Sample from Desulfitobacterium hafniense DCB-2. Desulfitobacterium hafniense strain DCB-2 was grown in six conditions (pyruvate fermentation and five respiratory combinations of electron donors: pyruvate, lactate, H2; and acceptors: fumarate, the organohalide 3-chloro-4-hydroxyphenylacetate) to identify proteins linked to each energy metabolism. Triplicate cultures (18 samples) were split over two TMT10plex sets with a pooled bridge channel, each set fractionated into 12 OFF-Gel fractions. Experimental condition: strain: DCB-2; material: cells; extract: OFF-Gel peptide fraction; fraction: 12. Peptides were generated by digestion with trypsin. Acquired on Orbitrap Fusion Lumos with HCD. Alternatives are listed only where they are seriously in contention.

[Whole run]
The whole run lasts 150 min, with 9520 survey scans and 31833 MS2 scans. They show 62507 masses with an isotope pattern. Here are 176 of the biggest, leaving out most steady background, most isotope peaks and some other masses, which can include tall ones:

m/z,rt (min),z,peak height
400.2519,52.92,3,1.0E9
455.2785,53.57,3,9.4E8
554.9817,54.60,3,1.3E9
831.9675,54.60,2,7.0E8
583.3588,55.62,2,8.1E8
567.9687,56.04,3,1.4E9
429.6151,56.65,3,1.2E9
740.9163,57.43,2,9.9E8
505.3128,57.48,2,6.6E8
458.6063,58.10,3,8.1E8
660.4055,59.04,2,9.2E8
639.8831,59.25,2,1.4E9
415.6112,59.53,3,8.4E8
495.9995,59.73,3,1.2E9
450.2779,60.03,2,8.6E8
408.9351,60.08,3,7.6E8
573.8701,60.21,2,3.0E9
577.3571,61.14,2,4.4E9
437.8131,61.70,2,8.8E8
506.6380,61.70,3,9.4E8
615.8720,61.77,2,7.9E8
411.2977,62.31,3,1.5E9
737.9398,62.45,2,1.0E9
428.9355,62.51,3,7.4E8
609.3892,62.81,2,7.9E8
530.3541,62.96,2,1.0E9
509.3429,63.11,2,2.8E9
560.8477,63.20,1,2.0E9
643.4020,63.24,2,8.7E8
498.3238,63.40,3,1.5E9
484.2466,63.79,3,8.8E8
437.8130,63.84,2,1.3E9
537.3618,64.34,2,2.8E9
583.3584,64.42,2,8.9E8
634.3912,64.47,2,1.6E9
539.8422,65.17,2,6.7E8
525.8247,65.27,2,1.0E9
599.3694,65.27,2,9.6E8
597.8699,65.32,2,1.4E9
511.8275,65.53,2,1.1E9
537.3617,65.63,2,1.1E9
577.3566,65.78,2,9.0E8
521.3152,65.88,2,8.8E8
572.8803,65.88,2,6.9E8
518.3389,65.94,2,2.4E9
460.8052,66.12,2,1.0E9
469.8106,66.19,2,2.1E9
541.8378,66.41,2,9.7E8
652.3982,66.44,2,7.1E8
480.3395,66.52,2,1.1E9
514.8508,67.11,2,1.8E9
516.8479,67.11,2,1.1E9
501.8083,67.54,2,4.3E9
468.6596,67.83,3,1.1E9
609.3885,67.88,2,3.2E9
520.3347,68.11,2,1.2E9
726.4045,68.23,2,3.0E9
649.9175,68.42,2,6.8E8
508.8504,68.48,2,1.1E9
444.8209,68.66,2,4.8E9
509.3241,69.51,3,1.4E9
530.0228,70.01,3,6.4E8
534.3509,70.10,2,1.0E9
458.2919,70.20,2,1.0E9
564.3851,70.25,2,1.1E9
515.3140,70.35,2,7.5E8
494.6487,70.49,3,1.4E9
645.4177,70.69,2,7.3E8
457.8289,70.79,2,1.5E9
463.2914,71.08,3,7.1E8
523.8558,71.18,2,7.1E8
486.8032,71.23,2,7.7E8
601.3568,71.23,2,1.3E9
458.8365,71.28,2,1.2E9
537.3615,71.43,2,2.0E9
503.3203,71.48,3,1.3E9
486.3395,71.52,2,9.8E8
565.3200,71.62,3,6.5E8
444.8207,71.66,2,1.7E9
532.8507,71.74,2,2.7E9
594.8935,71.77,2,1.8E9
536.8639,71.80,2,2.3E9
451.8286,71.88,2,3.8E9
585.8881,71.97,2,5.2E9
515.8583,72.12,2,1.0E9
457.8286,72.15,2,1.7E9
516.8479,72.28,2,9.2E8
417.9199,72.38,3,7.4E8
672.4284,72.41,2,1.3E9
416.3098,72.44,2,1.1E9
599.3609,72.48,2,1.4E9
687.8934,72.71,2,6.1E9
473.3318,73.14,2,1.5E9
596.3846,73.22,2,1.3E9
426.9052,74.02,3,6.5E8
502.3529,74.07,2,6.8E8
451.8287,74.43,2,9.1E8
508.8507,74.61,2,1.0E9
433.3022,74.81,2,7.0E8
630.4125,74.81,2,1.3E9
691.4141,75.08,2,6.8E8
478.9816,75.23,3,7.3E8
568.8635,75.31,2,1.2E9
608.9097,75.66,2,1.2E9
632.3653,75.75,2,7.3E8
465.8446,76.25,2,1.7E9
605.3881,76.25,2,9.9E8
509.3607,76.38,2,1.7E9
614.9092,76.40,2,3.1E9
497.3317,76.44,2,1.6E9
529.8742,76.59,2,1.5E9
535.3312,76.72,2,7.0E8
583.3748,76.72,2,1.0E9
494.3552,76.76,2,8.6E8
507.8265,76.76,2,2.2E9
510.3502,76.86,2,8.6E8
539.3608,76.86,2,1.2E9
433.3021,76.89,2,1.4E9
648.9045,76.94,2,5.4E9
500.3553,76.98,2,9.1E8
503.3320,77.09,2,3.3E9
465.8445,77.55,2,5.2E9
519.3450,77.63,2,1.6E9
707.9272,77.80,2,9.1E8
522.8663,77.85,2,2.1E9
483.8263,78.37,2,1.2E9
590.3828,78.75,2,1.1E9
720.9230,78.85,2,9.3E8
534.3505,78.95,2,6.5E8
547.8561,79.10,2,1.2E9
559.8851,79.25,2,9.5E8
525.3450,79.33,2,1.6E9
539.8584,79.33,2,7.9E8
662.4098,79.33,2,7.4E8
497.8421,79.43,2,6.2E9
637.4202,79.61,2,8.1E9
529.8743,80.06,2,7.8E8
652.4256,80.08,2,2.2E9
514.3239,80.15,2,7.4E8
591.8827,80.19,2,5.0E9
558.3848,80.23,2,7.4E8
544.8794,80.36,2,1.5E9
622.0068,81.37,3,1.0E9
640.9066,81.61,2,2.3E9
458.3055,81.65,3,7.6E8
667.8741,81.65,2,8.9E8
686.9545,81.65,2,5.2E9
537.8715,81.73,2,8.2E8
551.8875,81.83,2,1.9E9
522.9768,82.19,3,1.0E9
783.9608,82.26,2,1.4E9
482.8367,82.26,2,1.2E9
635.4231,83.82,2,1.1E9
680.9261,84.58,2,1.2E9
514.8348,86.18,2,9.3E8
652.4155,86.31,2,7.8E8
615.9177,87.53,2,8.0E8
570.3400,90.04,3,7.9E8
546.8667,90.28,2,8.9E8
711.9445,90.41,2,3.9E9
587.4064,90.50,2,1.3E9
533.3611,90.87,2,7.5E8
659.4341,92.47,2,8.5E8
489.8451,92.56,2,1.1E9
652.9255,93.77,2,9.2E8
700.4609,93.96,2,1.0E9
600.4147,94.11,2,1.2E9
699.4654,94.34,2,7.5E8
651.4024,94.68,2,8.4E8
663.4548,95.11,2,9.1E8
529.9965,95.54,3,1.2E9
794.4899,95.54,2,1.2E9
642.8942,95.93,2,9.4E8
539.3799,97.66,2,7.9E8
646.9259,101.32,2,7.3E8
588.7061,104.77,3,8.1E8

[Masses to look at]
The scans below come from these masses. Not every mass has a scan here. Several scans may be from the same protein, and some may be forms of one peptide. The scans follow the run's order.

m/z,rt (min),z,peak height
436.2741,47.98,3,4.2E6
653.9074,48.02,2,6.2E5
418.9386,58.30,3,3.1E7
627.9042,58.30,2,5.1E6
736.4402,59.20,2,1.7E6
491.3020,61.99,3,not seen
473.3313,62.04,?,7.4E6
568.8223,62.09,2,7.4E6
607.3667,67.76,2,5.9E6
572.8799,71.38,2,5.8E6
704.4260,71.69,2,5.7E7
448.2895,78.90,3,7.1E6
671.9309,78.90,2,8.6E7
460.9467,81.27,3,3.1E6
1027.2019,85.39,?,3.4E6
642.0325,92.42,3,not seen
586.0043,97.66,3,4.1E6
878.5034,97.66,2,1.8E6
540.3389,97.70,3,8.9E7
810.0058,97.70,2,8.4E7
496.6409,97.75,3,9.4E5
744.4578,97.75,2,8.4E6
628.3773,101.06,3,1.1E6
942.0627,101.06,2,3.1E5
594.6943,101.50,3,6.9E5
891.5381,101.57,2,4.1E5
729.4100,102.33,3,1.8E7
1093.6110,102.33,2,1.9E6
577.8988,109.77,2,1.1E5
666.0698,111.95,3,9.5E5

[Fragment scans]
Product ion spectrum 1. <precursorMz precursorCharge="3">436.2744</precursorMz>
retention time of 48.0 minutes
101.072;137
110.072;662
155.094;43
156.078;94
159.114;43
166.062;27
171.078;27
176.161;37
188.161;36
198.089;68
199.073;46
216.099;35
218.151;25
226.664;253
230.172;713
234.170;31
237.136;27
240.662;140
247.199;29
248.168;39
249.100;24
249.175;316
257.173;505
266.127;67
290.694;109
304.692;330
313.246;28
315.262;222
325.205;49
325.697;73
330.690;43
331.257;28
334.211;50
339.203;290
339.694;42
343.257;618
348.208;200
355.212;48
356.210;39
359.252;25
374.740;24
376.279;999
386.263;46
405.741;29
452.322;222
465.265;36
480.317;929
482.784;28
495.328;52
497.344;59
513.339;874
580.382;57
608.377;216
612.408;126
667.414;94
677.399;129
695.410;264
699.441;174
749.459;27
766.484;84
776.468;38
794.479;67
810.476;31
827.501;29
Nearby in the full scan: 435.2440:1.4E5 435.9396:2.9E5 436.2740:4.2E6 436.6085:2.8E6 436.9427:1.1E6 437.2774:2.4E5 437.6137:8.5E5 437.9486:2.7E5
Proposed peptide: (tmt)-LHQSVHK(tmt)
Confidence: almost certain, 99%
Close rivals: n/a
Source protein: Ribosomal RNA small subunit methyltransferase I (rsmI, B8FY28)
Identified fragments: 376.28 -> y1+ | 513.34 -> y2+ | 257.17 -> y2++ | 612.41 -> y3+ | 699.44 -> y4+ | 827.50 -> y5+ | 482.78 -> y6++ | 343.26 -> b1+ | 480.32 -> b2+ | 240.66 -> b2++ | 608.38 -> b3+ | 304.69 -> b3++ | 695.41 -> b4+ | 348.21 -> b4++ | 794.48 -> b5+ | 359.25 -> y1-NH3+ | 495.33 -> y2-H2O+ | 810.48 -> y5-NH3+ | 405.74 -> y5-NH3++ | 677.40 -> b4-H2O+ | 339.20 -> b4-H2O++ | 339.69 -> b4-NH3++ | 776.47 -> b5-H2O+ | 315.26 -> a1+ | 452.32 -> a2+ | 580.38 -> a3+ | 667.41 -> a4+ | 766.48 -> a5+ | 198.09 -> internal-QS-H2O | 216.10 -> internal-QS | 237.14 -> internal-VH | 266.13 -> internal-HQ | 101.07 -> immonium Q | 110.07 -> immonium H | 230.17 -> whole tag

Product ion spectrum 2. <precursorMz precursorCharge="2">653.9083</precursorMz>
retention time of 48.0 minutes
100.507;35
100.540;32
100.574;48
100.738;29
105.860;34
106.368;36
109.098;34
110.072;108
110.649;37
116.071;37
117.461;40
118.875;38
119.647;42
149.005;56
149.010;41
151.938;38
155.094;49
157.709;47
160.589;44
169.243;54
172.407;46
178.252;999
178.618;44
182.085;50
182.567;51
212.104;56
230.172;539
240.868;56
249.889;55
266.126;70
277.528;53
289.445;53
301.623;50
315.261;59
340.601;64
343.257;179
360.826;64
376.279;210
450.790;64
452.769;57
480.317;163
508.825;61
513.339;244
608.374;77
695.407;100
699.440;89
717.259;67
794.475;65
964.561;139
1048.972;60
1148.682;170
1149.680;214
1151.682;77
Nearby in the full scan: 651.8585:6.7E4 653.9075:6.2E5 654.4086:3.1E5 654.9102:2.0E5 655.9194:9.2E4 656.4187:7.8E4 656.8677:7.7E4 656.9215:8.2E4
The same neutral mass as scan 1, at another charge and at about the same time. Recurring here: scan 1's b1+, b2+, b3+, b4+, b5+, y1+, y2+ and y4+.
Proposed peptide: (tmt)-LHQSVHK(tmt)
Confidence: almost certain, 99%
Close rivals: n/a
Source protein: Ribosomal RNA small subunit methyltransferase I (rsmI, B8FY28)
Identified fragments: 376.28 -> y1+ | 513.34 -> y2+ | 699.44 -> y4+ | 964.56 -> y6+ | 343.26 -> b1+ | 480.32 -> b2+ | 608.37 -> b3+ | 695.41 -> b4+ | 794.48 -> b5+ | 315.26 -> a1+ | 110.07 -> immonium H | 230.17 -> whole tag

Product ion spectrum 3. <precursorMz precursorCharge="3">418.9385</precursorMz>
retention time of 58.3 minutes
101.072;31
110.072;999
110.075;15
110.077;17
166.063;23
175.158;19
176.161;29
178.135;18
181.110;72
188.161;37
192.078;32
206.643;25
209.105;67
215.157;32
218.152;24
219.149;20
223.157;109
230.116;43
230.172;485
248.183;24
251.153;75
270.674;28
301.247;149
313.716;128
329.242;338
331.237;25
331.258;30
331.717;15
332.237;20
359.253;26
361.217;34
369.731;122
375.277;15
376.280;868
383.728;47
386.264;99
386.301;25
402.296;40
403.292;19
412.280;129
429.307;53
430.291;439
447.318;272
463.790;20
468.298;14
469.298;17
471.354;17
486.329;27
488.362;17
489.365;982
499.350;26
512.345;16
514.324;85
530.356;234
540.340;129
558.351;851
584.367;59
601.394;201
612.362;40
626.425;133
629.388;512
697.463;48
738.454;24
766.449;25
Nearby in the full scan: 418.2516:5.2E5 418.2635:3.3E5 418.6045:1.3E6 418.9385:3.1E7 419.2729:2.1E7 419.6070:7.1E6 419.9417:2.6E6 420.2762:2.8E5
Proposed peptide: (tmt)-VTQAHLK(tmt)
Confidence: almost certain, 99%
Close rivals: n/a
Source protein: Rhodanese domain protein (Dhaf_1225, B8G167)
Identified fragments: 376.28 -> y1+ | 489.37 -> y2+ | 626.43 -> y3+ | 313.72 -> y3++ | 697.46 -> y4+ | 463.79 -> y6++ | 329.24 -> b1+ | 430.29 -> b2+ | 558.35 -> b3+ | 629.39 -> b4+ | 766.45 -> b5+ | 383.73 -> b5++ | 359.25 -> y1-NH3+ | 471.35 -> y2-H2O+ | 412.28 -> b2-H2O+ | 540.34 -> b3-H2O+ | 612.36 -> b4-NH3+ | 301.25 -> a1+ | 402.30 -> a2+ | 530.36 -> a3+ | 601.39 -> a4+ | 738.45 -> a5+ | 181.11 -> internal-AH-CO | 209.11 -> internal-AH | 223.16 -> internal-HL-CO | 230.12 -> internal-TQ | 251.15 -> internal-HL | 101.07 -> immonium Q | 110.07 -> immonium H | 230.17 -> whole tag

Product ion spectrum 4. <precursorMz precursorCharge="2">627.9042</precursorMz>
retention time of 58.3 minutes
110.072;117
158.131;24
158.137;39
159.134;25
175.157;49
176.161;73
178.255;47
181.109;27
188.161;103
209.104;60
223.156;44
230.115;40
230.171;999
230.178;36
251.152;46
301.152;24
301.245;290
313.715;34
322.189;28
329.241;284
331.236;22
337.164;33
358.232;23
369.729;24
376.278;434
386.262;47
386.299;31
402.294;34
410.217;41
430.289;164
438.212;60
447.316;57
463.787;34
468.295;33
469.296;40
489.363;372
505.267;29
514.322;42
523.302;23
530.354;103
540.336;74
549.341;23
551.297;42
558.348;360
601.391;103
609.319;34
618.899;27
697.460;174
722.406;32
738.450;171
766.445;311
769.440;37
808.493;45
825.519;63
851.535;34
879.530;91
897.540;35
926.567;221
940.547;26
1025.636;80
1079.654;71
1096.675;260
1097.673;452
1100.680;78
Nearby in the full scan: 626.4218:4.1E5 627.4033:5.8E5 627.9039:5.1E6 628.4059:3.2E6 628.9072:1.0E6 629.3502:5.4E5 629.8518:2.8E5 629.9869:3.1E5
Same neutral mass as scan 3, at another charge and at about the same time. The peaks in common include that scan's b1+, b2+, b3+, b5+, y1+, y2+, y4+ and y6++.
Proposed peptide: (tmt)-VTQAHLK(tmt)
Confidence: highly likely, 95%
Close rivals: n/a
Source protein: Rhodanese domain protein (Dhaf_1225, B8G167)
Identified fragments: 376.28 -> y1+ | 489.36 -> y2+ | 697.46 -> y4+ | 825.52 -> y5+ | 926.57 -> y6+ | 463.79 -> y6++ | 329.24 -> b1+ | 430.29 -> b2+ | 558.35 -> b3+ | 766.45 -> b5+ | 879.53 -> b6+ | 808.49 -> y5-NH3+ | 540.34 -> b3-H2O+ | 301.25 -> a1+ | 402.29 -> a2+ | 530.35 -> a3+ | 738.45 -> a5+ | 851.54 -> a6+ | 618.90 -> p-H2O++ | 181.11 -> internal-AH-CO | 209.10 -> internal-AH | 223.16 -> internal-HL-CO | 230.12 -> internal-TQ | 251.15 -> internal-HL | 301.15 -> internal-TQA | 322.19 -> internal-AHL | 337.16 -> internal-QAH | 438.21 -> internal-TQAH | 110.07 -> immonium H | 230.17 -> whole tag

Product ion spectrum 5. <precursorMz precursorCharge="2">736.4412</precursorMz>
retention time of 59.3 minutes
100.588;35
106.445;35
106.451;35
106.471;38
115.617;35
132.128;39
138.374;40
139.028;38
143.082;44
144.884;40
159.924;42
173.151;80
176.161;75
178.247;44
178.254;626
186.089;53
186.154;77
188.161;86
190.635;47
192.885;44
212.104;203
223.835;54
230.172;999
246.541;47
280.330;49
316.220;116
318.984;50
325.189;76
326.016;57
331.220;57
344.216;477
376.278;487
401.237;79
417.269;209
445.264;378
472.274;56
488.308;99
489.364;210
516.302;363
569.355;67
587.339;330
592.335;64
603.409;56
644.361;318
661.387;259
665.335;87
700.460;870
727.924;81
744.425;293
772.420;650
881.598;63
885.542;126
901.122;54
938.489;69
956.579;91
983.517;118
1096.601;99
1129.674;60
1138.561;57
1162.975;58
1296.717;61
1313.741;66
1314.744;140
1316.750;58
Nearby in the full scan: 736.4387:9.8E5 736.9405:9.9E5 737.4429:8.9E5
Proposed peptide: (tmt)-NTAAGQPNIK(tmt)
Confidence: almost certain, 99%
Close rivals: n/a
Source protein: HTH cro/C1-type domain-containing protein (Dhaf_4949, B8G0K6)
Identified fragments: 376.28 -> y1+ | 489.36 -> y2+ | 603.41 -> y3+ | 700.46 -> y4+ | 885.54 -> y6+ | 956.58 -> y7+ | 344.22 -> b1+ | 445.26 -> b2+ | 516.30 -> b3+ | 587.34 -> b4+ | 644.36 -> b5+ | 772.42 -> b6+ | 983.52 -> b8+ | 1096.60 -> b9+ | 316.22 -> a1+ | 417.27 -> a2+ | 488.31 -> a3+ | 744.43 -> a6+ | 727.92 -> p-NH3++ | 143.08 -> internal-AA | 186.09 -> internal-GQ | 212.10 -> internal-PN | 325.19 -> internal-PNI | 230.17 -> whole tag

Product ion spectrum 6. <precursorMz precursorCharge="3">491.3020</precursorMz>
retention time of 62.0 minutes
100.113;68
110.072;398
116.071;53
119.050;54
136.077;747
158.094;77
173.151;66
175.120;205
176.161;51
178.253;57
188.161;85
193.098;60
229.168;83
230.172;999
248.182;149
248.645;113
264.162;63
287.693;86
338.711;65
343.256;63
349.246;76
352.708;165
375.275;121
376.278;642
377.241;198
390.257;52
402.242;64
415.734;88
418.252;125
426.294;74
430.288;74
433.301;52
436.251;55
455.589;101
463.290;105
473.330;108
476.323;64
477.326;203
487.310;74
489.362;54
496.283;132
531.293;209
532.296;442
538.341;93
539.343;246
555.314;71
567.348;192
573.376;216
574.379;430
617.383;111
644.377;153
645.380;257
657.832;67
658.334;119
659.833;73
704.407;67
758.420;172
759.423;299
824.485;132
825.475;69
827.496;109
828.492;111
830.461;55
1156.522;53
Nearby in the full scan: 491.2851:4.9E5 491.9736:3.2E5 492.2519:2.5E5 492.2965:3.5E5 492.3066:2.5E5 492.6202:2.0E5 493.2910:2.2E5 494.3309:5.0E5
Proposed peptide: no reliable match
Seems to contain ions of: (tmt)-STGGLNAAPTK(tmt) (3+, m/z 492.30): 376.28 -> y1+ | 418.25 -> b2+ | 477.33 -> y2+ | 532.30 -> b4+ | 574.38 -> y3+ | 645.38 -> b5+ | 759.42 -> b6+ | 830.46 -> b7+

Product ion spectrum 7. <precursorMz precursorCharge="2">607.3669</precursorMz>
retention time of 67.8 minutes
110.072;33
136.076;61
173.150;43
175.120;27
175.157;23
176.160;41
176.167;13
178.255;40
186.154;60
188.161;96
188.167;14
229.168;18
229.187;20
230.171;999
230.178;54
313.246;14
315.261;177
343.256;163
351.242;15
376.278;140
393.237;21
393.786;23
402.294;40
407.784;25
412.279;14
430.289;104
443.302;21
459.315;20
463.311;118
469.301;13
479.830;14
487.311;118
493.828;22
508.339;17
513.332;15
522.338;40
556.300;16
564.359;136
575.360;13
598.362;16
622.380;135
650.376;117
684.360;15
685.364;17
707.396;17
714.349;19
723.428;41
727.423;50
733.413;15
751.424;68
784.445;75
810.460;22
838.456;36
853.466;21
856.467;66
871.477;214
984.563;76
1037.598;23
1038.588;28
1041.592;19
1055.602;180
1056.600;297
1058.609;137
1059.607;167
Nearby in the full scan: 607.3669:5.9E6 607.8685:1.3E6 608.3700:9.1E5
Proposed peptide: (tmt)-LSGYTSK(tmt)
Confidence: almost certain, 99%
Close rivals: n/a
Source protein: Phosphoenolpyruvate carboxykinase (ATP) (pckA, B8FZX0)
Identified fragments: 376.28 -> y1+ | 463.31 -> y2+ | 564.36 -> y3+ | 727.42 -> y4+ | 784.45 -> y5+ | 871.48 -> y6+ | 343.26 -> b1+ | 430.29 -> b2+ | 487.31 -> b3+ | 650.38 -> b4+ | 751.42 -> b5+ | 838.46 -> b6+ | 853.47 -> y6-H2O+ | 412.28 -> b2-H2O+ | 469.30 -> b3-H2O+ | 733.41 -> b5-H2O+ | 315.26 -> a1+ | 402.29 -> a2+ | 459.32 -> a3+ | 622.38 -> a4+ | 723.43 -> a5+ | 810.46 -> a6+ | 598.36 -> p-H2O++ | 136.08 -> immonium Y | 230.17 -> whole tag

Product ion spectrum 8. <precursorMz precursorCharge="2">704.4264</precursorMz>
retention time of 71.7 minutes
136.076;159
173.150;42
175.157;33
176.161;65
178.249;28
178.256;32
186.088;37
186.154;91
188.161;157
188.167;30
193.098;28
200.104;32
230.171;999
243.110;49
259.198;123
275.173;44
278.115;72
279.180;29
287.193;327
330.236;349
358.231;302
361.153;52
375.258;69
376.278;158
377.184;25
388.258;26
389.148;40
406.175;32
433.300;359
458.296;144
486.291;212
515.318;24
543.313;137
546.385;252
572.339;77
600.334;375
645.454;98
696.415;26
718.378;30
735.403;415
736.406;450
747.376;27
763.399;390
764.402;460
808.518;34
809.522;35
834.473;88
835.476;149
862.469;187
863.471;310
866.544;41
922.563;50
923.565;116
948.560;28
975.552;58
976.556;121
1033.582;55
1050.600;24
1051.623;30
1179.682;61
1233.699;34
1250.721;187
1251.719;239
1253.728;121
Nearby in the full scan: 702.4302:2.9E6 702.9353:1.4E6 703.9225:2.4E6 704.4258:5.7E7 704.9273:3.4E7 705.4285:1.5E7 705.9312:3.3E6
Proposed peptide: (tmt)-GAQGGYVLGK(tmt)
Confidence: almost certain, 99%
Close rivals: n/a
Source protein: Transcriptional regulator, BadM/Rrf2 family (Dhaf_3582, B8FQR2)
Identified fragments: 376.28 -> y1+ | 433.30 -> y2+ | 546.39 -> y3+ | 645.45 -> y4+ | 808.52 -> y5+ | 922.56 -> y7+ | 287.19 -> b1+ | 358.23 -> b2+ | 486.29 -> b3+ | 543.31 -> b4+ | 600.33 -> b5+ | 763.40 -> b6+ | 862.47 -> b7+ | 975.55 -> b8+ | 259.20 -> a1+ | 330.24 -> a2+ | 458.30 -> a3+ | 515.32 -> a4+ | 572.34 -> a5+ | 735.40 -> a6+ | 834.47 -> a7+ | 186.09 -> internal-QG | 200.10 -> internal-AQ | 243.11 -> internal-QGG | 278.12 -> internal-GGY | 377.18 -> internal-GGYV | 406.18 -> internal-QGGY | 136.08 -> immonium Y | 230.17 -> whole tag | 809.52 -> y5+ iso1

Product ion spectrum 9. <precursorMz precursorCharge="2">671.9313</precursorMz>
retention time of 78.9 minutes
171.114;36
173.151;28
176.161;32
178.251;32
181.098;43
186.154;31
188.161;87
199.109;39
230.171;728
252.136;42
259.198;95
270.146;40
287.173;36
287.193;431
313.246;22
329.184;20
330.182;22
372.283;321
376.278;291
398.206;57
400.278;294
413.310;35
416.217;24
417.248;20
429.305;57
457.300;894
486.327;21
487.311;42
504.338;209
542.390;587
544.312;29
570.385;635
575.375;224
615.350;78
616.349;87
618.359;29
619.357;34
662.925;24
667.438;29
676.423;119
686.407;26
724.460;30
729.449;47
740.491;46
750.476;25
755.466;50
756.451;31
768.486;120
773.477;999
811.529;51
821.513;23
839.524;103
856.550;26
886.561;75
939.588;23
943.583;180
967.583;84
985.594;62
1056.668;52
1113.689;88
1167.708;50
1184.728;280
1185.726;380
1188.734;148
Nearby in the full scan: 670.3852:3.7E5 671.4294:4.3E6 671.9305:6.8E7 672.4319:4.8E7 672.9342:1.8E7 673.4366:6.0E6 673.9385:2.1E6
Proposed peptide: (tmt)-GIGLPTAQK(tmt)
Confidence: almost certain, 99%
Close rivals: n/a
Source protein: Small ribosomal subunit protein uS13 (rpsM, B8G1Z1)
Identified fragments: 376.28 -> y1+ | 504.34 -> y2+ | 575.38 -> y3+ | 676.42 -> y4+ | 773.48 -> y5+ | 886.56 -> y6+ | 943.58 -> y7+ | 1056.67 -> y8+ | 287.19 -> b1+ | 400.28 -> b2+ | 457.30 -> b3+ | 570.39 -> b4+ | 667.44 -> b5+ | 768.49 -> b6+ | 839.52 -> b7+ | 967.58 -> b8+ | 486.33 -> y2-H2O+ | 487.31 -> y2-NH3+ | 755.47 -> y5-H2O+ | 756.45 -> y5-NH3+ | 750.48 -> b6-H2O+ | 821.51 -> b7-H2O+ | 259.20 -> a1+ | 372.28 -> a2+ | 429.31 -> a3+ | 542.39 -> a4+ | 740.49 -> a6+ | 811.53 -> a7+ | 939.59 -> a8+ | 662.93 -> p-H2O++ | 171.11 -> internal-IG | 181.10 -> internal-PT-H2O | 199.11 -> internal-PT | 252.14 -> internal-PTA-H2O | 270.15 -> internal-PTA | 398.21 -> internal-PTAQ | 230.17 -> whole tag

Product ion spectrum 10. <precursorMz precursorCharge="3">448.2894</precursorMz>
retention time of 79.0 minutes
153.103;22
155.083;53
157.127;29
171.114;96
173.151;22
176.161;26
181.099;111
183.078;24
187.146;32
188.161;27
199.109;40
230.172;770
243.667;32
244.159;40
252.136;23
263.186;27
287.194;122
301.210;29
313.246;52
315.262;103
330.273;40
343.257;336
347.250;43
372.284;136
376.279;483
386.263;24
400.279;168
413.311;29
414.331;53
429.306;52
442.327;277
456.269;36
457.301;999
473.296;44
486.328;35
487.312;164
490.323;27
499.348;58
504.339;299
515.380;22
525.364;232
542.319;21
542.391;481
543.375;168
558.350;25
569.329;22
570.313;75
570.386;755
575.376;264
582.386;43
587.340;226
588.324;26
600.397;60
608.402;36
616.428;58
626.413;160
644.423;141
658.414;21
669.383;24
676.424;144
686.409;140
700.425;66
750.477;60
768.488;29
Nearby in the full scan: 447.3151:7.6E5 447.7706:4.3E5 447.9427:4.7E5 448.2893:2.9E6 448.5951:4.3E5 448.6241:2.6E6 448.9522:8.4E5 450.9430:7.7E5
The same neutral mass as scan 9, in a different charge state and at about the same time. Recurring here: that scan's b2+, b3+, b4+, b6+, y1+, y2+, y3+ and y4+.
Proposed peptide: (tmt)-GIGLPTAQK(tmt)
Confidence: almost certain, 99%
Close rivals: n/a
Source protein: Small ribosomal subunit protein uS13 (rpsM, B8G1Z1)
Identified fragments: 376.28 -> y1+ | 504.34 -> y2+ | 575.38 -> y3+ | 676.42 -> y4+ | 287.19 -> b1+ | 400.28 -> b2+ | 457.30 -> b3+ | 570.39 -> b4+ | 768.49 -> b6+ | 486.33 -> y2-H2O+ | 487.31 -> y2-NH3+ | 244.16 -> y2-NH3++ | 558.35 -> y3-NH3+ | 658.41 -> y4-H2O+ | 750.48 -> b6-H2O+ | 372.28 -> a2+ | 429.31 -> a3+ | 542.39 -> a4+ | 171.11 -> internal-IG | 181.10 -> internal-PT-H2O | 199.11 -> internal-PT | 230.17 -> whole tag

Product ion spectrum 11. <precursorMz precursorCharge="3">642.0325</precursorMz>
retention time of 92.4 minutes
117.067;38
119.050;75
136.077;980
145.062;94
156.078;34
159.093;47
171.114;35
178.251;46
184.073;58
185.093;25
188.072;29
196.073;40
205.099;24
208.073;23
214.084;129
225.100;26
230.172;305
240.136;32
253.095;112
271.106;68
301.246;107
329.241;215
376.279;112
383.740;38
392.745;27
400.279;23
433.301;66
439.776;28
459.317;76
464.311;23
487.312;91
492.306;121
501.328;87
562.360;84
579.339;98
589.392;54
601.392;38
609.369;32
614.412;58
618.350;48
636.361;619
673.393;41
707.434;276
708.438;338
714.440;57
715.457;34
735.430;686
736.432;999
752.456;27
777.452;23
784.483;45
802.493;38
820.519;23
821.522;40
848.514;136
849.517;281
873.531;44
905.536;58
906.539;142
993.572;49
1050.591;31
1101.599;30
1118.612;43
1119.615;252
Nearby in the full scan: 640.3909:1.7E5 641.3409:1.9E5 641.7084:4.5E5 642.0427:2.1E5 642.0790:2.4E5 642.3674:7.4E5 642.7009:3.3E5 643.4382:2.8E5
Proposed peptide: (tmt)-LVNTGWSGGAYGVGK(tmt)
Confidence: about even, 55%
Close rivals: n/a
Source protein: Phosphoenolpyruvate carboxykinase (ATP) (pckA, B8FZX0), if the peptide is right
Identified fragments: 376.28 -> y1+ | 433.30 -> y2+ | 589.39 -> y4+ | 752.46 -> y5+ | 714.44 -> b5+ | 1101.60 -> b9+ | 735.43 -> y5-NH3+ | 636.36 -> p-NH3+++ | 136.08 -> immonium Y | 159.09 -> immonium W | 230.17 -> whole tag

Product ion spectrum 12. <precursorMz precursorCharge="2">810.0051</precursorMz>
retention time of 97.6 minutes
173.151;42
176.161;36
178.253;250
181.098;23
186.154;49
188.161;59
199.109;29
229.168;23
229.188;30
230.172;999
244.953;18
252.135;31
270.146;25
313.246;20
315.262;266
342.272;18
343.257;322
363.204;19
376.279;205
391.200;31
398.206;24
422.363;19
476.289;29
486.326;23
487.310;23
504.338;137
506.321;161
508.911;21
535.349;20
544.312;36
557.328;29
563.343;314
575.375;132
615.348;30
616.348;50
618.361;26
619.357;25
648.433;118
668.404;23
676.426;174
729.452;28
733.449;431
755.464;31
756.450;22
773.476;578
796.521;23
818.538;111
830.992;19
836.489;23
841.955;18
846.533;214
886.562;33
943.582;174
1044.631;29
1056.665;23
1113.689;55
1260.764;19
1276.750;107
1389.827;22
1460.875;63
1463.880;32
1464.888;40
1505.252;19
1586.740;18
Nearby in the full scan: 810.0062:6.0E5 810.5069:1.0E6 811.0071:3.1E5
Compared with scan 9, this peptide measures about 276.15 Da heavier. The peaks in common include that scan's y1+, y2+, y3+, y5+, y6+ and y8+. Moved by the same mass: scan 9's b1+ to 563.34 (b3+ here), b2+ to 676.43 (b4+ here), b3+ to 733.45 (b5+ here), b4+ to 846.53 (b6+ here), b5+ to 943.58 (b7+ here).
Proposed peptide: (tmt)-IYGIGLPTAQK(tmt)
Confidence: almost certain, 99%
Close rivals: n/a
Source protein: Small ribosomal subunit protein uS13 (rpsM, B8G1Z1)
Identified fragments: 376.28 -> y1+ | 504.34 -> y2+ | 575.38 -> y3+ | 773.48 -> y5+ | 886.56 -> y6+ | 1056.67 -> y8+ | 1113.69 -> y9+ | 1276.75 -> y10+ | 343.26 -> b1+ | 506.32 -> b2+ | 563.34 -> b3+ | 676.43 -> b4+ | 733.45 -> b5+ | 846.53 -> b6+ | 943.58 -> b7+ | 1044.63 -> b8+ | 486.33 -> y2-H2O+ | 487.31 -> y2-NH3+ | 755.46 -> y5-H2O+ | 756.45 -> y5-NH3+ | 315.26 -> a1+ | 535.35 -> a3+ | 648.43 -> a4+ | 818.54 -> a6+ | 181.10 -> internal-PT-H2O | 199.11 -> internal-PT | 252.14 -> internal-PTA-H2O | 270.15 -> internal-PTA | 391.20 -> internal-YGIG | 398.21 -> internal-PTAQ | 230.17 -> whole tag

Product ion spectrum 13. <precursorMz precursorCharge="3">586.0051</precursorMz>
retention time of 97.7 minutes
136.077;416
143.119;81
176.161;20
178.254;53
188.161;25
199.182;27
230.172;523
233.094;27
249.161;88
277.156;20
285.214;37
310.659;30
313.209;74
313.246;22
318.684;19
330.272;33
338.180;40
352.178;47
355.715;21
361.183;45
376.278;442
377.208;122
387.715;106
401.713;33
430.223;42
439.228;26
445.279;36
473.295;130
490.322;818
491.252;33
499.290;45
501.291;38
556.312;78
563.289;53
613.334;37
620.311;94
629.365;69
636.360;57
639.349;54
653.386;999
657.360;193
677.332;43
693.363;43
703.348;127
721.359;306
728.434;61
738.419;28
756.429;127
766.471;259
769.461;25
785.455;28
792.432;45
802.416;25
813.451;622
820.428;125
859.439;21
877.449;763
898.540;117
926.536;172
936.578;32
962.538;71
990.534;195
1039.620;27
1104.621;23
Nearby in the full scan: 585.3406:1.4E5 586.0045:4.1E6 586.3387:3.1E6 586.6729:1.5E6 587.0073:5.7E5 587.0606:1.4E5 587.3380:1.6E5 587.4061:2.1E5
Proposed peptide: (tmt)-M(ox)WGTVGIIYNK(tmt)
Confidence: almost certain, 99%
Close rivals: n/a
Source protein: Extracellular solute-binding protein family 1 (Dhaf_2583, B8FVA1)
Identified fragments: 376.28 -> y1+ | 490.32 -> y2+ | 653.39 -> y3+ | 766.47 -> y4+ | 936.58 -> y6+ | 377.21 -> b1+ | 563.29 -> b2+ | 620.31 -> b3+ | 721.36 -> b4+ | 820.43 -> b5+ | 877.45 -> b6+ | 990.53 -> b7+ | 473.30 -> y2-NH3+ | 636.36 -> y3-NH3+ | 318.68 -> y3-NH3++ | 499.29 -> b2-CH4SO+ | 556.31 -> b3-CH4SO+ | 657.36 -> b4-CH4SO+ | 703.35 -> b4-H2O+ | 756.43 -> b5-CH4SO+ | 802.42 -> b5-H2O+ | 813.45 -> b6-CH4SO+ | 859.44 -> b6-H2O+ | 926.54 -> b7-CH4SO+ | 1039.62 -> b8-CH4SO+ | 693.36 -> a4+ | 792.43 -> a5+ | 962.54 -> a7+ | 249.16 -> internal-IY-CO | 277.16 -> internal-IY | 136.08 -> immonium Y | 230.17 -> whole tag

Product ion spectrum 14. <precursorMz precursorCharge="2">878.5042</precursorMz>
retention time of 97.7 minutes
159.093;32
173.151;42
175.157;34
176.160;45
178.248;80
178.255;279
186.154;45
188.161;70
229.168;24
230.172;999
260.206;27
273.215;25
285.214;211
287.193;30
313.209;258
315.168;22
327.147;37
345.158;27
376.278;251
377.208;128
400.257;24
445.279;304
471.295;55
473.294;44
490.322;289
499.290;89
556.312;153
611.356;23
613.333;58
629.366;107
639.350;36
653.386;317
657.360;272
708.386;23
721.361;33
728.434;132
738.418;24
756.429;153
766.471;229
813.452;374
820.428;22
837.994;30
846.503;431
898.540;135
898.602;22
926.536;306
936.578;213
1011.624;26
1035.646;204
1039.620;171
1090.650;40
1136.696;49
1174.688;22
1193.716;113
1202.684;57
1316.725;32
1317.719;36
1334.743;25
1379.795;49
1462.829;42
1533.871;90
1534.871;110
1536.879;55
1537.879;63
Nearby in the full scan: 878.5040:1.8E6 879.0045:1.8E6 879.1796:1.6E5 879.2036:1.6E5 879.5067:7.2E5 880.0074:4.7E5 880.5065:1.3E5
Same neutral mass as scan 13, at another charge and at about the same time. The peaks in common include that scan's b1+, b4+, b5+, y1+, y2+, y3+, y4+ and y6+.
Proposed peptide: (tmt)-M(ox)WGTVGIIYNK(tmt)
Confidence: almost certain, 99%
Close rivals: n/a
Source protein: Extracellular solute-binding protein family 1 (Dhaf_2583, B8FVA1)
Identified fragments: 376.28 -> y1+ | 490.32 -> y2+ | 653.39 -> y3+ | 766.47 -> y4+ | 936.58 -> y6+ | 1035.65 -> y7+ | 1136.70 -> y8+ | 1193.72 -> y9+ | 1379.80 -> y10+ | 377.21 -> b1+ | 721.36 -> b4+ | 820.43 -> b5+ | 473.29 -> y2-NH3+ | 499.29 -> b2-CH4SO+ | 556.31 -> b3-CH4SO+ | 657.36 -> b4-CH4SO+ | 756.43 -> b5-CH4SO+ | 813.45 -> b6-CH4SO+ | 926.54 -> b7-CH4SO+ | 1039.62 -> b8-CH4SO+ | 1202.68 -> b9-CH4SO+ | 1316.73 -> b10-CH4SO+ | 846.50 -> p-CH4SO++ | 315.17 -> internal-GTVG | 327.15 -> internal-WGT-H2O | 345.16 -> internal-WGT | 159.09 -> immonium W | 230.17 -> whole tag | 1317.72 -> b10-CH4SO+ iso1

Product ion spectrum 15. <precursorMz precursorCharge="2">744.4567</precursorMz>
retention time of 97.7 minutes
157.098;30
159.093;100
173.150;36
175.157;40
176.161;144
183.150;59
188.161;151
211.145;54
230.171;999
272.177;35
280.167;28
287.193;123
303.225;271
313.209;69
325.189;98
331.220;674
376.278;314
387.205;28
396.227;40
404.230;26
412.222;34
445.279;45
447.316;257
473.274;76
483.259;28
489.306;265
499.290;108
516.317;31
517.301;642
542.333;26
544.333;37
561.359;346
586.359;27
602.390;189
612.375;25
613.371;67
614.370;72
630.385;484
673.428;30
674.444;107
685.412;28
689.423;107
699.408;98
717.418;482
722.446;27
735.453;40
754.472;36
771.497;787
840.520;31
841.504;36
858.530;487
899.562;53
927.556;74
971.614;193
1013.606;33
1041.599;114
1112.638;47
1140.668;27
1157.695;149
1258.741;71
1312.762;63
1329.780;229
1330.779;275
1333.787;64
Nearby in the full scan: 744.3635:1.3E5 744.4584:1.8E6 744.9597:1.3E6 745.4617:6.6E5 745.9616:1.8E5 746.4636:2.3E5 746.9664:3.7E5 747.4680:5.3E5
Proposed peptide: (tmt)-TWLSPLNAK(tmt)
Confidence: almost certain, 99%
Close rivals: n/a
Source protein: Periplasmic solute binding protein (Dhaf_0042, B8FY06)
Identified fragments: 376.28 -> y1+ | 447.32 -> y2+ | 561.36 -> y3+ | 674.44 -> y4+ | 771.50 -> y5+ | 858.53 -> y6+ | 971.61 -> y7+ | 1157.70 -> y8+ | 331.22 -> b1+ | 517.30 -> b2+ | 630.39 -> b3+ | 717.42 -> b4+ | 927.56 -> b6+ | 1041.60 -> b7+ | 1112.64 -> b8+ | 544.33 -> y3-NH3+ | 754.47 -> y5-NH3+ | 840.52 -> y6-H2O+ | 841.50 -> y6-NH3+ | 1140.67 -> y8-NH3+ | 499.29 -> b2-H2O+ | 612.38 -> b3-H2O+ | 699.41 -> b4-H2O+ | 303.23 -> a1+ | 489.31 -> a2+ | 602.39 -> a3+ | 689.42 -> a4+ | 899.56 -> a6+ | 1013.61 -> a7+ | 735.45 -> p-H2O++ | 183.15 -> internal-PL-CO | 211.15 -> internal-PL | 325.19 -> internal-PLN | 387.21 -> internal-WLS | 396.23 -> internal-PLNA | 412.22 -> internal-SPLN | 159.09 -> immonium W | 230.17 -> whole tag

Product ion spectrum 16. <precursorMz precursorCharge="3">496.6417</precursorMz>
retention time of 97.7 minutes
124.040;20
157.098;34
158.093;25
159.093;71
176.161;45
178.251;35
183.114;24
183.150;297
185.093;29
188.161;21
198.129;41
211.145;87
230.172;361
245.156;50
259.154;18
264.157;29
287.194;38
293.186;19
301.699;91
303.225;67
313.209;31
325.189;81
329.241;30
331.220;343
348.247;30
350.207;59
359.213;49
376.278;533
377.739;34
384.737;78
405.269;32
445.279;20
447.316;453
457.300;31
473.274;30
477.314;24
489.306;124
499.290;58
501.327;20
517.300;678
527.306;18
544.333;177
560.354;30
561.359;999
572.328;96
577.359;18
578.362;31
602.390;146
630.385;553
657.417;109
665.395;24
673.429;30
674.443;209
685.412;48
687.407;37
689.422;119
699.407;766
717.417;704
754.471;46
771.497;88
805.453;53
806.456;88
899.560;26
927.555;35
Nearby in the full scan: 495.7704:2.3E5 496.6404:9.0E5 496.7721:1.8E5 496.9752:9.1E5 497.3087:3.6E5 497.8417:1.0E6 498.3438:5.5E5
The same neutral mass as scan 15, at another charge and at about the same time. The peaks in common include scan 15's b3+, b4+, b6+, y1+, y2+, y3+, y4+ and y5+.
Proposed peptide: (tmt)-TWLSPLNAK(tmt)
Confidence: almost certain, 99%
Close rivals: n/a
Source protein: Periplasmic solute binding protein (Dhaf_0042, B8FY06)
Identified fragments: 376.28 -> y1+ | 447.32 -> y2+ | 561.36 -> y3+ | 674.44 -> y4+ | 771.50 -> y5+ | 331.22 -> b1+ | 517.30 -> b2+ | 630.39 -> b3+ | 717.42 -> b4+ | 927.56 -> b6+ | 544.33 -> y3-NH3+ | 657.42 -> y4-NH3+ | 754.47 -> y5-NH3+ | 377.74 -> y5-NH3++ | 499.29 -> b2-H2O+ | 699.41 -> b4-H2O+ | 303.23 -> a1+ | 489.31 -> a2+ | 602.39 -> a3+ | 689.42 -> a4+ | 899.56 -> a6+ | 157.10 -> internal-SP-CO | 183.15 -> internal-PL-CO | 185.09 -> internal-SP | 211.15 -> internal-PL | 325.19 -> internal-PLN | 159.09 -> immonium W | 230.17 -> whole tag

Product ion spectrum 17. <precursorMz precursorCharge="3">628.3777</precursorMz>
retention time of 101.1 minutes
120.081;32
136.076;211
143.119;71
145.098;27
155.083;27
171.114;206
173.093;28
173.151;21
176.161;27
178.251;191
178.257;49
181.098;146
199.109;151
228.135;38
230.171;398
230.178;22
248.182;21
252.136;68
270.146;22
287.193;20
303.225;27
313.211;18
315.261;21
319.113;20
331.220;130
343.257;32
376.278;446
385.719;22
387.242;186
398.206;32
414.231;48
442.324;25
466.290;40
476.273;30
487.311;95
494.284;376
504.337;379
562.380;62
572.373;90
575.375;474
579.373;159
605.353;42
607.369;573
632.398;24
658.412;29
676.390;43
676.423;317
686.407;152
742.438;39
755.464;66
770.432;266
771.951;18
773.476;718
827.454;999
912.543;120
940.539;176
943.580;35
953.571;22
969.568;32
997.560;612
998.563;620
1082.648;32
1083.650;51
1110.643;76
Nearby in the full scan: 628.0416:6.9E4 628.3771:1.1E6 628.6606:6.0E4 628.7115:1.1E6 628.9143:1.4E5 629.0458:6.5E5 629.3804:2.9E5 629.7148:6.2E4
Relative to scan 12, this peptide measures about 264.12 Da heavier. The peaks in common include that scan's y1+, y2+, y3+ and y5+. Shifted by that mass: that scan's b1+ to 607.37 (b3+ here), b2+ to 770.43 (b4+ here), b3+ to 827.45 (b5+ here), b4+ to 940.54 (b6+ here), b5+ to 997.56 (b7+ here).
Proposed peptide: (tmt)-TYIYGIGLPTAQK(tmt)
Confidence: almost certain, 99%
Close rivals: n/a
Source protein: Small ribosomal subunit protein uS13 (rpsM, B8G1Z1)
Identified fragments: 376.28 -> y1+ | 504.34 -> y2+ | 575.38 -> y3+ | 676.42 -> y4+ | 773.48 -> y5+ | 387.24 -> y5++ | 943.58 -> y7+ | 331.22 -> b1+ | 494.28 -> b2+ | 607.37 -> b3+ | 770.43 -> b4+ | 827.45 -> b5+ | 940.54 -> b6+ | 997.56 -> b7+ | 1110.64 -> b8+ | 487.31 -> y2-NH3+ | 658.41 -> y4-H2O+ | 755.46 -> y5-H2O+ | 476.27 -> b2-H2O+ | 303.23 -> a1+ | 466.29 -> a2+ | 579.37 -> a3+ | 742.44 -> a4+ | 912.54 -> a6+ | 969.57 -> a7+ | 1082.65 -> a8+ | 143.12 -> internal-GI-CO | 145.10 -> internal-TA-CO | 155.08 -> internal-TA-H2O | 171.11 -> internal-GI | 173.09 -> internal-TA | 181.10 -> internal-PT-H2O | 199.11 -> internal-PT | 228.14 -> internal-GIG | 252.14 -> internal-PTA-H2O | 270.15 -> internal-PTA | 398.21 -> internal-PTAQ | 136.08 -> immonium Y | 230.17 -> whole tag | 998.56 -> b7+ iso1

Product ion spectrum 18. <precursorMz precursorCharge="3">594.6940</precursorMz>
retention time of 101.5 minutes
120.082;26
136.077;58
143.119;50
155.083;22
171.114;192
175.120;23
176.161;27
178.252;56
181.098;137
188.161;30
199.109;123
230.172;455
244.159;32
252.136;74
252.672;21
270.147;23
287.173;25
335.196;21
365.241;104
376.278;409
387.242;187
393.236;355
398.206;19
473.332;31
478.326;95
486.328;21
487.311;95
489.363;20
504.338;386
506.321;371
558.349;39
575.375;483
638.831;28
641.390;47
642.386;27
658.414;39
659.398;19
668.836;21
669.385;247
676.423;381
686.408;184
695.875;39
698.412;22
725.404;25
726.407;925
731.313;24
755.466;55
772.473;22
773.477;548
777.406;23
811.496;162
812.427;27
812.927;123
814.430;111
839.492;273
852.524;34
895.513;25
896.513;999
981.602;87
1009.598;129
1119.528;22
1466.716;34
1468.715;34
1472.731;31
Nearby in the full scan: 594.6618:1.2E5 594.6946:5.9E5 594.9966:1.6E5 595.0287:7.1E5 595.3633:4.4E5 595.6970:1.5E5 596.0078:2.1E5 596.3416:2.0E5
Relative to scan 17, this peptide measures about 101.05 Da lighter. Recurring here: that scan's y1+, y2+, y3+, y4+, y5+ and y5++. Shifted by that mass: that scan's b2+ to 393.24 (b1+ here), b3+ to 506.32 (b2+ here), b4+ to 669.39 (b3+ here), b5+ to 726.41 (b4+ here), b6+ to 839.49 (b5+ here).
Proposed peptide: (tmt)-YIYGIGLPTAQK(tmt)
Confidence: almost certain, 99%
Close rivals: n/a
Source protein: Small ribosomal subunit protein uS13 (rpsM, B8G1Z1)
Identified fragments: 376.28 -> y1+ | 504.34 -> y2+ | 252.67 -> y2++ | 575.38 -> y3+ | 676.42 -> y4+ | 773.48 -> y5+ | 387.24 -> y5++ | 393.24 -> b1+ | 506.32 -> b2+ | 669.39 -> b3+ | 726.41 -> b4+ | 839.49 -> b5+ | 896.51 -> b6+ | 1009.60 -> b7+ | 486.33 -> y2-H2O+ | 487.31 -> y2-NH3+ | 244.16 -> y2-NH3++ | 558.35 -> y3-NH3+ | 658.41 -> y4-H2O+ | 659.40 -> y4-NH3+ | 755.47 -> y5-H2O+ | 365.24 -> a1+ | 478.33 -> a2+ | 641.39 -> a3+ | 698.41 -> a4+ | 811.50 -> a5+ | 981.60 -> a7+ | 143.12 -> internal-GI-CO | 171.11 -> internal-GI | 181.10 -> internal-PT-H2O | 199.11 -> internal-PT | 252.14 -> internal-PTA-H2O | 270.15 -> internal-PTA | 398.21 -> internal-PTAQ | 136.08 -> immonium Y | 230.17 -> whole tag

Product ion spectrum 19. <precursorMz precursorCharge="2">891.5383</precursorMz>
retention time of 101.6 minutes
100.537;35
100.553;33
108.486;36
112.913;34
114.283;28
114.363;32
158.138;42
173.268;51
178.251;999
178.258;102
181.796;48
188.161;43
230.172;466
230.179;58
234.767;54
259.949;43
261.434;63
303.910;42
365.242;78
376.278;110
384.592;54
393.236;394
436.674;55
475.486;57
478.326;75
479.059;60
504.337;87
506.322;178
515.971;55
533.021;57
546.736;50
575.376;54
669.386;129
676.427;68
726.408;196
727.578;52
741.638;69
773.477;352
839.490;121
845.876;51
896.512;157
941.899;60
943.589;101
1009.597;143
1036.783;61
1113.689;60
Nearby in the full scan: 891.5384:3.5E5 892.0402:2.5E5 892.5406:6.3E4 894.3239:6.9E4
Same neutral mass as scan 18, at another charge and at about the same time. The peaks in common include that scan's b5+, b6+, b7+, y1+, y2+, y3+, y4+ and y5+.
Proposed peptide: (tmt)-YIYGIGLPTAQK(tmt)
Confidence: almost certain, 99%
Close rivals: n/a
Source protein: Small ribosomal subunit protein uS13 (rpsM, B8G1Z1)
Identified fragments: 376.28 -> y1+ | 504.34 -> y2+ | 575.38 -> y3+ | 676.43 -> y4+ | 773.48 -> y5+ | 943.59 -> y7+ | 1113.69 -> y9+ | 393.24 -> b1+ | 506.32 -> b2+ | 669.39 -> b3+ | 726.41 -> b4+ | 839.49 -> b5+ | 896.51 -> b6+ | 1009.60 -> b7+ | 365.24 -> a1+ | 478.33 -> a2+ | 230.17 -> whole tag

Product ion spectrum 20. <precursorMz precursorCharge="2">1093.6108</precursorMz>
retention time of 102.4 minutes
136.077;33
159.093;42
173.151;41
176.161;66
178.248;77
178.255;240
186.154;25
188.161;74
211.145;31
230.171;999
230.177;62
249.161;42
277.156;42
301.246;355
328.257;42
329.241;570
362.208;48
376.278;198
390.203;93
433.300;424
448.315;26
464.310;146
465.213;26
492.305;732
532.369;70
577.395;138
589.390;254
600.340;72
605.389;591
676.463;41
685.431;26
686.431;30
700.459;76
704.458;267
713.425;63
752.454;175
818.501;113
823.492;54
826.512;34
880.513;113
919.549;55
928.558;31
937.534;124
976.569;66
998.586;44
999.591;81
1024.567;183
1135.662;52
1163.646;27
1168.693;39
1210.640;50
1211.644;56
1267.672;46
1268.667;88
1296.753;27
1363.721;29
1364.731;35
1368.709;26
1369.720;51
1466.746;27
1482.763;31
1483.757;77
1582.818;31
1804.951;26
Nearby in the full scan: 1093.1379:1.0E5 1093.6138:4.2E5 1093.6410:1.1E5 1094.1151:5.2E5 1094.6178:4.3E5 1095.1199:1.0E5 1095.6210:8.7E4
Proposed peptide: (tmt)-VYLVNTGWSGGAYGVGK(tmt)
Confidence: almost certain, 99%
Close rivals: n/a
Source protein: Phosphoenolpyruvate carboxykinase (ATP) (pckA, B8FZX0)
Identified fragments: 376.28 -> y1+ | 433.30 -> y2+ | 532.37 -> y3+ | 589.39 -> y4+ | 752.45 -> y5+ | 823.49 -> y6+ | 880.51 -> y7+ | 937.53 -> y8+ | 1024.57 -> y9+ | 1210.64 -> y10+ | 1267.67 -> y11+ | 1368.71 -> y12+ | 1482.76 -> y13+ | 329.24 -> b1+ | 492.31 -> b2+ | 605.39 -> b3+ | 704.46 -> b4+ | 818.50 -> b5+ | 919.55 -> b6+ | 976.57 -> b7+ | 1363.72 -> b11+ | 301.25 -> a1+ | 464.31 -> a2+ | 577.40 -> a3+ | 676.46 -> a4+ | 249.16 -> internal-YL-CO | 277.16 -> internal-YL | 136.08 -> immonium Y | 159.09 -> immonium W | 230.17 -> whole tag | 1211.64 -> y10+ iso1 | 1364.73 -> b11+ iso1

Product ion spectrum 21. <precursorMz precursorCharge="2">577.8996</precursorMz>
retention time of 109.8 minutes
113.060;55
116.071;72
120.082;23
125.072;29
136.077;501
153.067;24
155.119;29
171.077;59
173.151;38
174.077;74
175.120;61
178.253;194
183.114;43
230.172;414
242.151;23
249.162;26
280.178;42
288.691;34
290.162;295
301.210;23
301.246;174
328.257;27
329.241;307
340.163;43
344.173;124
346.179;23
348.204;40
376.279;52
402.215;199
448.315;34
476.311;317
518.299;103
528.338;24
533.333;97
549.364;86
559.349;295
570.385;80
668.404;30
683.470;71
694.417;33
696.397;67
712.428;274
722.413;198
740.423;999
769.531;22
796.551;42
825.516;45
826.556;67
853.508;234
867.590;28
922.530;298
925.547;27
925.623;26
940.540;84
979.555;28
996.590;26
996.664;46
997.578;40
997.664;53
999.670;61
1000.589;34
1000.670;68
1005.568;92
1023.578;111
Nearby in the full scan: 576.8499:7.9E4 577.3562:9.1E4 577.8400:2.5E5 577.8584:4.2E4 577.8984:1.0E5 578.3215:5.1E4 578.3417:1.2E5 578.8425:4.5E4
Proposed peptide: (tmt)-VGLAILAIR
Confidence: highly likely, 90%
Close rivals: n/a
Source protein: Uncharacterized protein (Dhaf_0245, B8G0P4)
Identified fragments: 175.12 -> y1+ | 769.53 -> y7+ | 826.56 -> y8+ | 329.24 -> b1+ | 570.39 -> b4+ | 683.47 -> b5+ | 796.55 -> b6+ | 867.59 -> b7+ | 301.25 -> a1+ | 230.17 -> whole tag

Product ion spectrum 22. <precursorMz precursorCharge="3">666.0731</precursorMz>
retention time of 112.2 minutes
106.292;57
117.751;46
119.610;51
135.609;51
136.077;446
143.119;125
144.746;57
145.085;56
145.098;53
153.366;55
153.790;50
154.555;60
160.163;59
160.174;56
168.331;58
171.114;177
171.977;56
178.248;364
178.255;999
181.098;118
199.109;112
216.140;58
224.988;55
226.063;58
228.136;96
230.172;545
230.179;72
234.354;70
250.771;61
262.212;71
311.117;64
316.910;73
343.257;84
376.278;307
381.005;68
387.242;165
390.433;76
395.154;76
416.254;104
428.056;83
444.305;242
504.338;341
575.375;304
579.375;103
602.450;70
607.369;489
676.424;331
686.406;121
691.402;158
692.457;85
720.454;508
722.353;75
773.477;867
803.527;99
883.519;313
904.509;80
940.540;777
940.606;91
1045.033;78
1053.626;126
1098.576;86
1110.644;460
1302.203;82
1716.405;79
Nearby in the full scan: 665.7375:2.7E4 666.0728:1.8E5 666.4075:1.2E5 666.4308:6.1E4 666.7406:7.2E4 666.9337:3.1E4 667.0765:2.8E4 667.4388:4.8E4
Relative to scan 17, this peptide measures about 113.09 Da heavier. The peaks in common include that scan's y1+, y2+, y3+, y4+, y5+ and y5++. Moved by the same mass: that scan's b1+ to 444.31 (b2+ here), b2+ to 607.37 (b3+ here), b3+ to 720.45 (b4+ here), b4+ to 883.52 (b5+ here), b5+ to 940.54 (b6+ here).
Proposed peptide: (tmt)-LTYIYGIGLPTAQK(tmt)
Confidence: almost certain, 99%
Close rivals: n/a
Source protein: Small ribosomal subunit protein uS13 (rpsM, B8G1Z1)
Identified fragments: 376.28 -> y1+ | 504.34 -> y2+ | 575.38 -> y3+ | 676.42 -> y4+ | 773.48 -> y5+ | 387.24 -> y5++ | 343.26 -> b1+ | 444.31 -> b2+ | 607.37 -> b3+ | 720.45 -> b4+ | 883.52 -> b5+ | 940.54 -> b6+ | 1053.63 -> b7+ | 1110.64 -> b8+ | 579.38 -> a3+ | 692.46 -> a4+ | 143.12 -> internal-GI-CO | 171.11 -> internal-GI | 181.10 -> internal-PT-H2O | 199.11 -> internal-PT | 228.14 -> internal-GIG | 136.08 -> immonium Y | 230.17 -> whole tag

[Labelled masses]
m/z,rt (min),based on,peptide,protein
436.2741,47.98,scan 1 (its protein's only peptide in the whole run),(tmt)-LHQSVHK(tmt),rsmI (rests on one peptide)
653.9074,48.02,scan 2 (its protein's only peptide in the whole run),(tmt)-LHQSVHK(tmt),rsmI (rests on one peptide)
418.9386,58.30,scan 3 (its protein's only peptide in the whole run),(tmt)-VTQAHLK(tmt),Rhodanese domain protein (B8G167) (rests on one peptide)
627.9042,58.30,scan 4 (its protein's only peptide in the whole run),(tmt)-VTQAHLK(tmt),Rhodanese domain protein (B8G167) (rests on one peptide)
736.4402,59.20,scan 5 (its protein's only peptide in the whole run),(tmt)-NTAAGQPNIK(tmt),HTH cro/C1-type domain-containing protein (B8G0K6) (rests on one peptide)
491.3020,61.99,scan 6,unassigned,-
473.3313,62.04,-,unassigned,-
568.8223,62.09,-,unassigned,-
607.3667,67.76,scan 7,(tmt)-LSGYTSK(tmt),pckA
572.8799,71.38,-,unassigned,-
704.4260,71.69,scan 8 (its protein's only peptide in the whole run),(tmt)-GAQGGYVLGK(tmt),"Transcriptional regulator, BadM/Rrf2 family (B8FQR2) (rests on one peptide)"
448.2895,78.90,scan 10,(tmt)-GIGLPTAQK(tmt),rpsM
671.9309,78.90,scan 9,(tmt)-GIGLPTAQK(tmt),rpsM
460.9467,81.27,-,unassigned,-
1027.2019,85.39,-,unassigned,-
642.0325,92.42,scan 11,(tmt)-LVNTGWSGGAYGVGK(tmt) (uncertain),"pckA, if the peptide is right"
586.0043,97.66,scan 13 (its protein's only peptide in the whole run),(tmt)-M(ox)WGTVGIIYNK(tmt),Extracellular solute-binding protein family 1 (B8FVA1) (rests on one peptide)
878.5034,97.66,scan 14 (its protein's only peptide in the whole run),(tmt)-M(ox)WGTVGIIYNK(tmt),Extracellular solute-binding protein family 1 (B8FVA1) (rests on one peptide)
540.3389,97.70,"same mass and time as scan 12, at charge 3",(tmt)-IYGIGLPTAQK(tmt),rpsM
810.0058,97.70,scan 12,(tmt)-IYGIGLPTAQK(tmt),rpsM
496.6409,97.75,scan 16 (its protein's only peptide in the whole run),(tmt)-TWLSPLNAK(tmt),Periplasmic solute binding protein (B8FY06) (rests on one peptide)
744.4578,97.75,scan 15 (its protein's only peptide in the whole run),(tmt)-TWLSPLNAK(tmt),Periplasmic solute binding protein (B8FY06) (rests on one peptide)
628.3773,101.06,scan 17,(tmt)-TYIYGIGLPTAQK(tmt),rpsM
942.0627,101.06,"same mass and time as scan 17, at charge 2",(tmt)-TYIYGIGLPTAQK(tmt),rpsM
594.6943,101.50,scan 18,(tmt)-YIYGIGLPTAQK(tmt),rpsM
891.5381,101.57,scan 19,(tmt)-YIYGIGLPTAQK(tmt),rpsM
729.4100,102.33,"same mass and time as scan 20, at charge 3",(tmt)-VYLVNTGWSGGAYGVGK(tmt),pckA
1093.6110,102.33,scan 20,(tmt)-VYLVNTGWSGGAYGVGK(tmt),pckA
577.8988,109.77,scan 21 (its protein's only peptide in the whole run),(tmt)-VGLAILAIR,Uncharacterized protein (B8G0P4) (rests on one peptide)
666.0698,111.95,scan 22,(tmt)-LTYIYGIGLPTAQK(tmt),rpsM

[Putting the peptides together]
- Scans 7 and 20: 2 peptides of Phosphoenolpyruvate carboxykinase (ATP) (pckA, B8FZX0). These scans cover residues 355-361 and 407-423 of its 513 residues. Scan 11 may belong here too.
- Scans 9, 10, 12, 17, 18, 19 and 22: 5 peptides of Small ribosomal subunit protein uS13 (rpsM, B8G1Z1). These scans cover residues 19-32 of its 123 residues.